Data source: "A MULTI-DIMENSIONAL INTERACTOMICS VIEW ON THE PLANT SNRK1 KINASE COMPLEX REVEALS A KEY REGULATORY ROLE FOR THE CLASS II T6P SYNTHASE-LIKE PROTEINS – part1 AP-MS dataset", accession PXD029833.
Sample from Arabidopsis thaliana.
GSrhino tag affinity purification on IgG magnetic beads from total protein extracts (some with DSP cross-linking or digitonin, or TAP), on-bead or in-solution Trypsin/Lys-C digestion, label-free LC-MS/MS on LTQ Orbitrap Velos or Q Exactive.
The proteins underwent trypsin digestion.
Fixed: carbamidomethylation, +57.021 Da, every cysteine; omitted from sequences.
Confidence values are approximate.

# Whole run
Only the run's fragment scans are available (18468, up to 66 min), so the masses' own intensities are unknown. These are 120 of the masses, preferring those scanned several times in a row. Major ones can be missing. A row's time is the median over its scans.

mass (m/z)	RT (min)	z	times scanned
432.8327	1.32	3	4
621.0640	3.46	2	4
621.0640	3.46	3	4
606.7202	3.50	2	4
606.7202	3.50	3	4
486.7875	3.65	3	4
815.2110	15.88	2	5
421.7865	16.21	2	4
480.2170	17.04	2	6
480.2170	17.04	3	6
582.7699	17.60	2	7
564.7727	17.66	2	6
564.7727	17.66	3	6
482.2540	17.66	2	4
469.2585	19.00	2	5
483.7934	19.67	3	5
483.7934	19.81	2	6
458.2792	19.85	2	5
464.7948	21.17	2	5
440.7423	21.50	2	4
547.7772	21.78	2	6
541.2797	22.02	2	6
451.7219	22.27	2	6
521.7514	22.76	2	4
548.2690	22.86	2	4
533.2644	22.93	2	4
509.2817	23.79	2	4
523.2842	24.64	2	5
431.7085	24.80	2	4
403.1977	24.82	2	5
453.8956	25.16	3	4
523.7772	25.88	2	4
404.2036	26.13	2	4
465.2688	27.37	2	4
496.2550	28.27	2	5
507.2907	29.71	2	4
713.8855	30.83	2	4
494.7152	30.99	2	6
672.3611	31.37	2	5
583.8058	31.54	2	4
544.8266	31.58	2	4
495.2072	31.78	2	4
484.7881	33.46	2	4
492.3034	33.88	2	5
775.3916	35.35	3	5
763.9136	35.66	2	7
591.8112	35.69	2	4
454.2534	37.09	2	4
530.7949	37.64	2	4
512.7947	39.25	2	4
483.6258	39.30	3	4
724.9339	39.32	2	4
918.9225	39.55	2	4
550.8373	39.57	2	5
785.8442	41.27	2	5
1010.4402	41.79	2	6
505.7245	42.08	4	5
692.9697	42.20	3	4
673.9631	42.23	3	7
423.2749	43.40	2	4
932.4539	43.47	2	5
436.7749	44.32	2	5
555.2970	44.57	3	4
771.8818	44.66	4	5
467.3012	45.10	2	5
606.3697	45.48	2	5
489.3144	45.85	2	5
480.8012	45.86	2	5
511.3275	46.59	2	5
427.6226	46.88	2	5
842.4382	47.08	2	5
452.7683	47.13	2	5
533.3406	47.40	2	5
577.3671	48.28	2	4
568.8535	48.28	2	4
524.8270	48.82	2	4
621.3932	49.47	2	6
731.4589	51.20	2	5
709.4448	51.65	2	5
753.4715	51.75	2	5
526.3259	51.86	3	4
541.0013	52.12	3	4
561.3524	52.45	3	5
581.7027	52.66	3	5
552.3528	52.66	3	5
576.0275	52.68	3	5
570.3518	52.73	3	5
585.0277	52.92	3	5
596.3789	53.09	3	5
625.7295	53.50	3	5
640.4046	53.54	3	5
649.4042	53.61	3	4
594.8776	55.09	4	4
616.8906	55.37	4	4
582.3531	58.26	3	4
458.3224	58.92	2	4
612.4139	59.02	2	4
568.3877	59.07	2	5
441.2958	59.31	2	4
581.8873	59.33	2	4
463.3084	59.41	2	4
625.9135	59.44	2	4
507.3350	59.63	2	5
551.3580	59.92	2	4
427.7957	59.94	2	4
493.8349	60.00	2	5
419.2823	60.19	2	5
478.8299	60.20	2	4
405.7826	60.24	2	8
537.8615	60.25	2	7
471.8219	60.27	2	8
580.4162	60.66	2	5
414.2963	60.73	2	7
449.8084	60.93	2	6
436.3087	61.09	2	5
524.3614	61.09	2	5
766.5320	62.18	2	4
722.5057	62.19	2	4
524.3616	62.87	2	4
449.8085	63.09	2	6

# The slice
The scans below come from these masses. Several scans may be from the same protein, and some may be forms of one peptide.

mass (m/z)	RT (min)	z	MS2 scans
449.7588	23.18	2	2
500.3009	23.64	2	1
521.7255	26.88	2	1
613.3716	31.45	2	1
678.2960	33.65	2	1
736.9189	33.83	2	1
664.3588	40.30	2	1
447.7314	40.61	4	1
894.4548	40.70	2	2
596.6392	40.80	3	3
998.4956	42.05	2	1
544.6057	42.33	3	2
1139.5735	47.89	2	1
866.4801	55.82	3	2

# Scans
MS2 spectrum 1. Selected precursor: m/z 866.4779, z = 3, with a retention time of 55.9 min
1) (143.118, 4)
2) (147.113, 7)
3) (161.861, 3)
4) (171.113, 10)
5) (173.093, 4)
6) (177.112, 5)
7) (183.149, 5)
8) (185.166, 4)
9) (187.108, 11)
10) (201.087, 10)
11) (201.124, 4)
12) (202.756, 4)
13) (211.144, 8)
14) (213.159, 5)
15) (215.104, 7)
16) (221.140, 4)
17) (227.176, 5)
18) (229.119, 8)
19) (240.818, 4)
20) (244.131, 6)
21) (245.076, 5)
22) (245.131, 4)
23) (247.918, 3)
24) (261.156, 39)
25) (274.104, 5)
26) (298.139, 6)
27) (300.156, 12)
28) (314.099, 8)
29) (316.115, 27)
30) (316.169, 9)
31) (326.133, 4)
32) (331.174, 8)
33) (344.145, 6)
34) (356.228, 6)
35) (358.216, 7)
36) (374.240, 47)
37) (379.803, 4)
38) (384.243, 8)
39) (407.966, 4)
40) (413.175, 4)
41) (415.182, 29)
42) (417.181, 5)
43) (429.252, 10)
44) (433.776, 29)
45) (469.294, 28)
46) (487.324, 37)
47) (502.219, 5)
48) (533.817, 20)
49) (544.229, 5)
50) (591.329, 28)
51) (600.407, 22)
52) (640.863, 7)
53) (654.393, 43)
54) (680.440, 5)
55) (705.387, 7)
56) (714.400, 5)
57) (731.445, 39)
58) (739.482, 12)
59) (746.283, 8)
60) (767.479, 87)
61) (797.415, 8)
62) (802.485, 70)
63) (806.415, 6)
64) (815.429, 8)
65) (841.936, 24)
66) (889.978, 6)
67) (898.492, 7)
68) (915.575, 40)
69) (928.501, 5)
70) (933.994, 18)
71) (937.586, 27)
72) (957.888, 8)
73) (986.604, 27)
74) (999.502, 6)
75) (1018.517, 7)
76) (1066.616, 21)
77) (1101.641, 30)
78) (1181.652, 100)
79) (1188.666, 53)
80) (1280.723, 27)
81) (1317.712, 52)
Annotated peaks: 1181.65 b11 | 767.48 b7 | 802.49 y7 | 1188.67 y11 | 1317.71 y12 | 374.24 y3 | 654.39 b6 | 915.58 y8 | 261.16 y2 | 731.45 y6 | 487.32 y4 | 1101.64 y10 | 433.78 b8++ | 415.18 int. VAED | 591.33 b11++ | 469.29 b9++ | 1280.72 b12 | 316.12 int. AED | 937.59 b9 | 986.60 y9 | 841.94 b16++ | 600.41 y5 | 1066.62 b10 | 533.82 b10++ | 933.99 b18++ | 739.48 a7 | 300.16 int. VAE | 187.11 int. DV-CO | 429.25 int. LAML | 171.11 int. VA | 201.09 int. AE | 316.17 int. LAM | 211.14 int. PL | 797.42 b15-H2O++ | 229.12 int. VE | 384.24 b7++ | 331.17 b3 | 147.11 y1 | 705.39 b13++ | 640.86 b12++ | 215.10 int. DV | 358.22 int. MLI | 806.42 b15++ | 344.15 int. EDV | 244.13 y2-NH3 | 356.23 y3-H2O | 183.15 int. PL-CO | 245.08 int. ED | 213.16 int. IV | 227.18 int. LL | 274.10 int. SDA | 326.13 int. EDV-H2O | 201.12 int. VE-CO | 143.12 int. VA-CO | 245.13 int. ML | 185.17 int. IV-CO | 173.09 int. AE-CO
Top candidate: SSRPLLIVAEDVESDALAMLILNK, probability 99%
Protein: Chaperonin CPN60-like 2, mitochondrial (At3g13860, Q93ZM7)

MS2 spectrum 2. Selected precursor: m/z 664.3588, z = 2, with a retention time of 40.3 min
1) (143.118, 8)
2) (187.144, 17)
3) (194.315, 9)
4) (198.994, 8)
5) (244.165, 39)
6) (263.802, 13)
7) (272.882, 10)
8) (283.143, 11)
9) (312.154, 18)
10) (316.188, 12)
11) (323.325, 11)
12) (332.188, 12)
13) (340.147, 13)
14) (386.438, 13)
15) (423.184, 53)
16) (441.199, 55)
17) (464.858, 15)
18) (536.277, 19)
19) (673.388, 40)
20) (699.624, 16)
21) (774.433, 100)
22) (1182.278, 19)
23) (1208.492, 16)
Annotated peaks: 774.43 y8 | 441.20 b4 | 423.18 b4-H2O | 673.39 y7 | 244.17 y2 | 536.28 b5-H2O | 312.15 a3 | 340.15 b3 | 316.19 int. TIT
Top candidate: (pyro)-QDITITGASTLPK, probability 90%
Protein: Heat shock 70 kDa protein 7, chloroplastic (HSP70-7, Q9LTX9) (or a close relative)

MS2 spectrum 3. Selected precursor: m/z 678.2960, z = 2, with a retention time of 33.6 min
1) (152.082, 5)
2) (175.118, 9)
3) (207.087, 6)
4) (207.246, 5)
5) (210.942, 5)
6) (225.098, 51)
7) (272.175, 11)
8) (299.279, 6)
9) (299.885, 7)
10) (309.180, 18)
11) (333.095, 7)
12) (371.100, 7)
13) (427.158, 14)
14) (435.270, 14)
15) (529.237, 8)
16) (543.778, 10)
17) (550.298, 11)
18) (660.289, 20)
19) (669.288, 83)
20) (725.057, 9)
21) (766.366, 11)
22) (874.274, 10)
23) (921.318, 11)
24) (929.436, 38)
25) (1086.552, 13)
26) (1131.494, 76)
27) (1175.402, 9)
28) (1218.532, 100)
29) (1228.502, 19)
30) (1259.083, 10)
Annotated peaks: 1218.53 y10 | 669.29 prec-H2O++ | 1131.49 y9 | 225.10 b2 | 929.44 y7 | 435.27 y3 | 427.16 b4 | 766.37 y6 | 921.32 b8 | 550.30 y4 | 175.12 y1 | 207.09 b2-H2O
Top candidate: HSSDYSEDFLR, probability 99%
Protein: FCS-Like Zinc finger 5 (FLZ5, Q8VY80)

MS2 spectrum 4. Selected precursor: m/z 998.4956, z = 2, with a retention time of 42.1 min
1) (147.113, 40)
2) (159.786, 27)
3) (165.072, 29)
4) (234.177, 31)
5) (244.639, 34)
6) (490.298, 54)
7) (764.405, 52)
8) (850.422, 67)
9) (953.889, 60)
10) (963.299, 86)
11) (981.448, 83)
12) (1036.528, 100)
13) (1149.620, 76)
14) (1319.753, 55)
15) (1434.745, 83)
Annotated peaks: 1036.53 y11 | 1434.75 y15 | 1149.62 y12 | 850.42 y9 | 490.30 y5 | 147.11 y1
Top candidate: FDIDAN(deam)GILSVSASDKGTGK, probability 90%
Protein: Heat shock 70 kDa protein 7, chloroplastic (HSP70-7, Q9LTX9)

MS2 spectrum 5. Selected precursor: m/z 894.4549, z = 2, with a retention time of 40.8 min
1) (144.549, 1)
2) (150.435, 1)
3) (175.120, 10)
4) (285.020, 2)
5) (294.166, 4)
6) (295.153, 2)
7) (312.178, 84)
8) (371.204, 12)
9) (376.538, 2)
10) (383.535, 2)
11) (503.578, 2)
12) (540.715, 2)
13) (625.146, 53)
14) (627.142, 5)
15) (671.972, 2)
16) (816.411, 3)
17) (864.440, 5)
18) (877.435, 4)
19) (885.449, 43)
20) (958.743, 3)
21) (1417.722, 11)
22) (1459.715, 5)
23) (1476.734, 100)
Annotated peaks: 1476.73 b13 | 312.18 y2 | 885.45 prec-H2O++ | 371.20 b3 | 1417.72 y12 | 175.12 y1 | 1459.72 b13-NH3 | 294.17 y2-H2O | 816.41 y14++ | 295.15 y2-NH3
Top candidate: RVDEFNLVSSTIDHR, probability 90%
Protein: Isoform 1 of SNF1-related protein kinase catalytic subunit alpha KIN10 (KIN10, Q38997-1)

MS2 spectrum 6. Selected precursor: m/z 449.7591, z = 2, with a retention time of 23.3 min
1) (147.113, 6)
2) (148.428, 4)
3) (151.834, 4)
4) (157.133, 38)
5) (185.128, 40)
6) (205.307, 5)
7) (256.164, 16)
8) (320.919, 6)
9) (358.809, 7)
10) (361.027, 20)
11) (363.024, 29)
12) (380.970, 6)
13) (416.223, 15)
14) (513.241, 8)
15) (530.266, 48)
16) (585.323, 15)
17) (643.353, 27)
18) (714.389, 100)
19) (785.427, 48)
Annotated peaks: 714.39 y7 | 530.27 y5 | 785.43 y8 | 185.13 b2 | 157.13 a2 | 643.35 y6 | 256.16 b3 | 416.22 y4 | 513.24 y5-NH3
Top candidate: LAALNSGPR, probability 99%
Protein: Chorismate synthase (CBE1, Q56YR0)

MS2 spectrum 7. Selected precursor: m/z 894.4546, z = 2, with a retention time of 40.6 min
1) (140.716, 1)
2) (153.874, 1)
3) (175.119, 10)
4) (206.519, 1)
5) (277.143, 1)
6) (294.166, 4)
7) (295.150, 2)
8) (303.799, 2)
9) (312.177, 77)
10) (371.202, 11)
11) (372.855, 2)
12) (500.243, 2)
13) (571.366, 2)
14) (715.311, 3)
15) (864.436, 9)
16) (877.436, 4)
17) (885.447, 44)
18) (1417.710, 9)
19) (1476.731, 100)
The same precursor as scan 5 and at about the same time. Recurring here: that scan's b3, b13, y1, y2 and y12.
Annotated peaks: 1476.73 b13 | 312.18 y2 | 885.45 prec-H2O++ | 371.20 b3 | 175.12 y1 | 1417.71 y12 | 294.17 y2-H2O | 500.24 b4 | 295.15 y2-NH3
Top candidate: RVDEFNLVSSTIDHR, probability 90%
Protein: Isoform 1 of SNF1-related protein kinase catalytic subunit alpha KIN10 (KIN10, Q38997-1)

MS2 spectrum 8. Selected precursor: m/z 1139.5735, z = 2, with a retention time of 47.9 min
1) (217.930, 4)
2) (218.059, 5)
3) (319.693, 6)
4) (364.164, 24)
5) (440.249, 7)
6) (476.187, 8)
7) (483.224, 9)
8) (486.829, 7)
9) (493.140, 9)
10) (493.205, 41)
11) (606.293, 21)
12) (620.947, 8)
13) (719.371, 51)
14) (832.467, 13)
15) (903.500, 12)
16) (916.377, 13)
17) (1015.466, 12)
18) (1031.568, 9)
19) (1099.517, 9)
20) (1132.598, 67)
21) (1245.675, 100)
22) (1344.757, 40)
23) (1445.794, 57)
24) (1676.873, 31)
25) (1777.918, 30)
Annotated peaks: 1245.68 y11 | 1132.60 y10 | 1445.79 y13 | 719.37 y6 | 493.21 y4 | 1344.76 y12 | 1676.87 y15 | 1777.92 y16 | 364.16 y3 | 606.29 y5 | 832.47 y7 | 916.38 b10-H2O | 903.50 y8 | 1015.47 b11-H2O | 483.22 b6-H2O | 1031.57 y9 | 476.19 y4-NH3 | 218.06 int. GC
Top candidate: VAGDGTTCATVLTQAILIEGCK, probability 99%
Protein: Chaperonin CPN60-like 2, mitochondrial (At3g13860, Q93ZM7)

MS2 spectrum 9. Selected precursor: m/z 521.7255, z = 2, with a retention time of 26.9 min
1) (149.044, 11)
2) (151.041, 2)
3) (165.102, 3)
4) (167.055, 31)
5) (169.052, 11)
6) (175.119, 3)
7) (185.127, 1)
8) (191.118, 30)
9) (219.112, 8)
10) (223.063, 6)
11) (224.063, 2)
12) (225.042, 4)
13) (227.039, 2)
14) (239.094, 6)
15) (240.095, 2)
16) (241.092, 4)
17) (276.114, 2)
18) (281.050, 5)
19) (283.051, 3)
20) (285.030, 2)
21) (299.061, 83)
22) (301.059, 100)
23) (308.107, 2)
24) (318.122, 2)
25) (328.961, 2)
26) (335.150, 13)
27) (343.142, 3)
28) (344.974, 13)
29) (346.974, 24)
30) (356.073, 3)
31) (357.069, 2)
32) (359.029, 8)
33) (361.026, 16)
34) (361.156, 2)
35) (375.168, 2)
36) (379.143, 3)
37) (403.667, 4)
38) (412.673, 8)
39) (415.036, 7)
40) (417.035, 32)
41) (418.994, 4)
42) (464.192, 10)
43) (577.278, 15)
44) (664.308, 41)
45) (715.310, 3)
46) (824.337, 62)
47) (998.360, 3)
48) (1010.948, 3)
Annotated peaks: 824.34 y6 | 664.31 y5 | 191.12 a2 | 577.28 y4 | 335.15 y2 | 464.19 y3 | 219.11 b2 | 412.67 y6++ | 403.67 y6-H2O++ | 379.14 b3 | 343.14 int. CSL-H2O | 175.12 y1 | 361.16 int. CSL | 318.12 y2-NH3
Top candidate: AFCSLECR, probability 99%
Protein: FCS-Like Zinc finger 5 (FLZ5, Q8VY80) (or a close relative)

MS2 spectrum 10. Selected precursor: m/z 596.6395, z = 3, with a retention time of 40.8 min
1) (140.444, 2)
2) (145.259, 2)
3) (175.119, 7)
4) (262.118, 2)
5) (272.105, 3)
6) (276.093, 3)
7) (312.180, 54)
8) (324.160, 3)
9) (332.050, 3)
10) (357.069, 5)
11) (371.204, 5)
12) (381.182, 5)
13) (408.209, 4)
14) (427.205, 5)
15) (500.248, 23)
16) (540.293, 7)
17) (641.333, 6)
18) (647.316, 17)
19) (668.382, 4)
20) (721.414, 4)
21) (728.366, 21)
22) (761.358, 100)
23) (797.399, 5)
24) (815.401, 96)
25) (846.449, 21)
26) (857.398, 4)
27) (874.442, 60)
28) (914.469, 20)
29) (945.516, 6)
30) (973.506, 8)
Same neutral mass as scan 5, at another charge and at about the same time. The peaks in common include scan 5's b3, y1 and y2.
Annotated peaks: 761.36 b6 | 815.40 y7 | 874.44 b7 | 312.18 y2 | 500.25 b4 | 728.37 y6 | 846.45 a7 | 914.47 y8 | 647.32 b5 | 973.51 b8 | 540.29 y4 | 175.12 y1 | 641.33 y5 | 945.52 a8 | 371.20 b3 | 427.21 y3 | 381.18 b6++ | 797.40 y7-H2O | 408.21 y7++ | 324.16 b5++ | 262.12 int. FN
Top candidate: RVDEFNLVSSTIDHR, probability 99%
Protein: Isoform 1 of SNF1-related protein kinase catalytic subunit alpha KIN10 (KIN10, Q38997-1)

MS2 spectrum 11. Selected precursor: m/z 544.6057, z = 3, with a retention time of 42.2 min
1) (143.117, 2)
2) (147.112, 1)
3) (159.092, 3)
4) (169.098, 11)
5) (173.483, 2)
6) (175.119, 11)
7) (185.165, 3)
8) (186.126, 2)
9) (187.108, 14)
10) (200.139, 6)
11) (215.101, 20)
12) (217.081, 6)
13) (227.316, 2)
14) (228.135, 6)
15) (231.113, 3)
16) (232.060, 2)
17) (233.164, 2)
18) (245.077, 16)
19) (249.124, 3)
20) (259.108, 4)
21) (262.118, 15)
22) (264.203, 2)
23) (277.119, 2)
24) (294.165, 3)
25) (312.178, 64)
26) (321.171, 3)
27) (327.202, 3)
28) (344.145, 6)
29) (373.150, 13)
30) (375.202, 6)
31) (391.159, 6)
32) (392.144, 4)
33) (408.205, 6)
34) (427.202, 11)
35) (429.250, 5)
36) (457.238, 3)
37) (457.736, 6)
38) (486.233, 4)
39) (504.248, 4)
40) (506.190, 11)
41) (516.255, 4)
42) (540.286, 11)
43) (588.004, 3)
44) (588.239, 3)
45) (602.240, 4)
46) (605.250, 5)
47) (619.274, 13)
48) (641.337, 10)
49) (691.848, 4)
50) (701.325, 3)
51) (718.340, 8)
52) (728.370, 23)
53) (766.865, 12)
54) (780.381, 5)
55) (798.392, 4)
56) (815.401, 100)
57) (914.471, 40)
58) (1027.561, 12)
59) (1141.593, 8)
Compared with scan 7, this peptide measures about 156.10 Da lighter. The peaks in common include scan 7's y1 and y2. Shifted by that mass: scan 7's b3 to 215.10 (b2 here), b4 to 344.15 (b3 here).
Annotated peaks: 815.40 y7 | 312.18 y2 | 914.47 y8 | 728.37 y6 | 215.10 b2 | 245.08 int. DE | 262.12 int. FN | 187.11 a2 | 373.15 int. EFN-H2O | 1027.56 y9 | 766.87 y13++ | 427.20 y3 | 506.19 int. DEFN | 540.29 y4 | 175.12 y1 | 641.34 y5 | 718.34 b6 | 1141.59 y10 | 457.74 y8++ | 228.14 int. NL | 375.20 int. FNL | 200.14 int. NL-CO | 217.08 int. DE-CO | 344.15 b3 | 408.21 y7++ | 391.16 int. EFN | 605.25 b5 | 504.25 int. EFNL | 259.11 int. EF-H2O | 392.14 int. DEF | 249.12 int. EF-CO | 588.24 b5-NH3 | 327.20 int. NLV | 294.17 y2-H2O | 321.17 y5++ | 277.12 int. EF
Top candidate: VDEFNLVSSTIDHR, probability 99%
Protein: Isoform 1 of SNF1-related protein kinase catalytic subunit alpha KIN10 (KIN10, Q38997-1)

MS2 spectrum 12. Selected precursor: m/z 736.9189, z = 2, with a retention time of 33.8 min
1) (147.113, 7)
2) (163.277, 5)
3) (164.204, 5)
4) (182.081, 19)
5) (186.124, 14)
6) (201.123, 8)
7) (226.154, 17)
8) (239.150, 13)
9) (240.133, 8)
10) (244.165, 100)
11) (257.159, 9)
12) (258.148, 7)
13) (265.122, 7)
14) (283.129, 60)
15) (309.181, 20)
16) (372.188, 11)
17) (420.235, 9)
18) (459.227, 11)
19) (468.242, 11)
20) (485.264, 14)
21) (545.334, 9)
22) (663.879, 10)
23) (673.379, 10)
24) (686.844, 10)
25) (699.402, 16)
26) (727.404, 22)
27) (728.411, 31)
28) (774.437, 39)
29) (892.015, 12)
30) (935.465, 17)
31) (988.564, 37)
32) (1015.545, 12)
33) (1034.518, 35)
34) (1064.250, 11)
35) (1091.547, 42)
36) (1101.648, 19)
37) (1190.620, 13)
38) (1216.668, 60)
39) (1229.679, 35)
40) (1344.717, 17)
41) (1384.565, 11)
Against scan 2, the neutral mass is about 145.12 Da heavier. The peaks in common include scan 2's y2, y7 and y8. Moved by the same mass: scan 2's b3 to 485.26 (b4 here).
Annotated peaks: 244.17 y2 | 1216.67 y12 | 774.44 y8 | 988.56 y10 | 1229.68 b12 | 728.41 prec-NH3++ | 1101.65 y11 | 1344.72 y13 | 226.15 y2-H2O | 699.40 b6 | 485.26 b4 | 239.15 b2-H2O | 1015.55 b10 | 468.24 b4-NH3 | 372.19 b3 | 673.38 y7 | 663.88 b13++ | 545.33 y5 | 257.16 b2 | 420.24 b8-H2O++ | 240.13 b2-NH3 | 147.11 y1
Top candidate: KQDITITGASTLPK, probability 99%
Protein: Heat shock 70 kDa protein 7, chloroplastic (HSP70-7, Q9LTX9) (or a close relative)

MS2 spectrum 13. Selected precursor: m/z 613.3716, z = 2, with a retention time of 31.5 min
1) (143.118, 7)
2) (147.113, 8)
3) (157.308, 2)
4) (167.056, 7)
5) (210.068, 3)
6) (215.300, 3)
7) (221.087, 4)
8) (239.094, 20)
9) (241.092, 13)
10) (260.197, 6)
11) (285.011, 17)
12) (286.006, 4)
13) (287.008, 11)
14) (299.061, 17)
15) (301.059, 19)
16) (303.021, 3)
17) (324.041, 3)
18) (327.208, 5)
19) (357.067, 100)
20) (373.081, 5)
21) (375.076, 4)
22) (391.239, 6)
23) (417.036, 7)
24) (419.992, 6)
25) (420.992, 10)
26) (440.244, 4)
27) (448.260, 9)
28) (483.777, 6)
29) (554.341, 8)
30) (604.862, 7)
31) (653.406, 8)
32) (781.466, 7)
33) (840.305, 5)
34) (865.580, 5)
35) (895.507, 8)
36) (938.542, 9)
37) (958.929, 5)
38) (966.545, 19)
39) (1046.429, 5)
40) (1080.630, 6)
Annotated peaks: 966.55 b9 | 448.26 b8++ | 895.51 b8 | 653.41 b6 | 554.34 b5 | 147.11 y1 | 604.86 prec-NH3++ | 781.47 b7 | 483.78 b9++ | 391.24 b7++ | 260.20 y2 | 327.21 b6++
Top candidate: RGVQIVQNALK, probability 99%
Protein: Chaperonin CPN60-like 2, mitochondrial (At3g13860, Q93ZM7)

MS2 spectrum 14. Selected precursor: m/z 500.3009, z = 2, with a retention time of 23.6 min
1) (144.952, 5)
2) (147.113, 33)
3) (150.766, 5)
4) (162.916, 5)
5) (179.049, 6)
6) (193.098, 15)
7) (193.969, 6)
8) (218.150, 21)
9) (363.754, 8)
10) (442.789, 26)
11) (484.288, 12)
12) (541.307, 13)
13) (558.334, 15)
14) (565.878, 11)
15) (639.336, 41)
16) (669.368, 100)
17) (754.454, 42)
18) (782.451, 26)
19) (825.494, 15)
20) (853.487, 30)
Annotated peaks: 669.37 b6 | 754.45 a7 | 147.11 y1 | 853.49 b8 | 782.45 b7 | 442.79 y8++ | 218.15 y2 | 825.49 a8 | 541.31 b5 | 484.29 b4
Top candidate: DRLVGQIAK, probability 99%
Protein: Heat shock 70 kDa protein 7, chloroplastic (HSP70-7, Q9LTX9) (or a close relative)

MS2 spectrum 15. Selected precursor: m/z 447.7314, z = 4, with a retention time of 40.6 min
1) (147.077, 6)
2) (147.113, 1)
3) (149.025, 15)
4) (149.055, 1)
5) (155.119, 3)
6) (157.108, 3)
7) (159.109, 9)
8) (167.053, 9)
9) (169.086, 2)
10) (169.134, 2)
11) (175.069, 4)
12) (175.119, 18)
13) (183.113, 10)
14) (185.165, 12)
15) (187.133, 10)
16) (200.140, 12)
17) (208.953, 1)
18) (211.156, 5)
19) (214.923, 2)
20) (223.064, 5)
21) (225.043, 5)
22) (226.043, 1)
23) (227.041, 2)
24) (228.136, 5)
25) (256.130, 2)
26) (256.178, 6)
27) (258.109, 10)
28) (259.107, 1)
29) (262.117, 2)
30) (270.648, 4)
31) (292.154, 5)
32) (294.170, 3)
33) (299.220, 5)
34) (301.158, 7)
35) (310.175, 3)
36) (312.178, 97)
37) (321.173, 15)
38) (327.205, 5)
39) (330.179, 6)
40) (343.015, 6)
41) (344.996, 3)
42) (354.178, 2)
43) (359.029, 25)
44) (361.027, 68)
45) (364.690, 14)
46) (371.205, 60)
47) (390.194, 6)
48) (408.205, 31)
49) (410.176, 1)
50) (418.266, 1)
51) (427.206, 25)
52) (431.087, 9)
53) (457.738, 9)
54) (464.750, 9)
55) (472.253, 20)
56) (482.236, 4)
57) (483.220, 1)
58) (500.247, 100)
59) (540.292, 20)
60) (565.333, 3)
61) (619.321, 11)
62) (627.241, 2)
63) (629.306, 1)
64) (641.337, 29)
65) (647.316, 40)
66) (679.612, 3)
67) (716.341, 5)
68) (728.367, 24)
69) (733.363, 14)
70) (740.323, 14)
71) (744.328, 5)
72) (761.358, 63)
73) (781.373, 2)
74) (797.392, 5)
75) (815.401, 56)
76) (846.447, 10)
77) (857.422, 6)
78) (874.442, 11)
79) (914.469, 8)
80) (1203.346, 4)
The same neutral mass as scan 10, in a different charge state and at about the same time. Shared peaks include scan 10's y2, y3, y4, y5, y6, y7, y7++ and y8.
Annotated peaks: 500.25 b4 | 312.18 y2 | 761.36 b6 | 371.21 b3 | 815.40 y7 | 647.32 b5 | 408.21 y7++ | 641.34 y5 | 427.21 y3 | 728.37 y6 | 540.29 y4 | 472.25 a4 | 175.12 y1 | 321.17 y5++ | 733.36 a6 | 364.69 y6++ | 200.14 int. NL-CO | 874.44 b7 | 619.32 a5 | 846.45 a7 | 457.74 y8++ | 914.47 y8 | 256.18 b2 | 857.42 b7-NH3 | 228.14 int. NL | 744.33 b6-NH3 | 797.39 y7-H2O | 327.21 int. NLV | 482.24 b4-H2O | 270.65 y4++ | 157.11 y1-H2O | 262.12 int. FN | 354.18 b3-NH3 | 483.22 b4-NH3 | 410.18 y3-NH3 | 629.31 b5-H2O
Top candidate: RVDEFNLVSSTIDHR, probability 99%
Protein: Isoform 1 of SNF1-related protein kinase catalytic subunit alpha KIN10 (KIN10, Q38997-1)

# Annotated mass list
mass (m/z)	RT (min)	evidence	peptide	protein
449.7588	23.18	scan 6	LAALNSGPR	CBE1
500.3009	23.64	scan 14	DRLVGQIAK	HSP70-7 (or a close relative)
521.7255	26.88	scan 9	AFCSLECR	FLZ5 (or a close relative)
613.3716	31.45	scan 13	RGVQIVQNALK	At3g13860
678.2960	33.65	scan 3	HSSDYSEDFLR	FLZ5
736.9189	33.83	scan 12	KQDITITGASTLPK	HSP70-7 (or a close relative)
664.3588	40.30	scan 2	(pyro)-QDITITGASTLPK	HSP70-7 (or a close relative)
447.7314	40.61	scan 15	RVDEFNLVSSTIDHR	KIN10
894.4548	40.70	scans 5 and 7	RVDEFNLVSSTIDHR	KIN10
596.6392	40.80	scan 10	RVDEFNLVSSTIDHR	KIN10
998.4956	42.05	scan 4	FDIDAN(deam)GILSVSASDKGTGK	HSP70-7
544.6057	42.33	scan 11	VDEFNLVSSTIDHR	KIN10
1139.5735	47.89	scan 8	VAGDGTTCATVLTQAILIEGCK	At3g13860
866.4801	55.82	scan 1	SSRPLLIVAEDVESDALAMLILNK	At3g13860

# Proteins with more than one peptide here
- Scans 1, 8 and 13: 3 peptides of Chaperonin CPN60-like 2, mitochondrial (At3g13860, Q93ZM7). These scans cover residues 114-135, 273-296 and 468-478 of its 572 residues.
- Scans 2, 4, 12 and 14: 4 peptides of Heat shock 70 kDa protein 7, chloroplastic (HSP70-7, Q9LTX9). These scans cover residues 123-131 and 547-580 of its 718 residues. 3 of the peptides could also come from a close relative.
- Scans 3 and 9: 2 peptides of FCS-Like Zinc finger 5 (FLZ5, Q8VY80). These scans cover residues 70-80 and 103-110 of its 147 residues. 1 of the peptides could also come from a close relative.
- Scans 5, 7, 10, 11 and 15: 2 peptides of Isoform 1 of SNF1-related protein kinase catalytic subunit alpha KIN10 (KIN10, Q38997-1). These scans cover residues 4-18 of its 535 residues.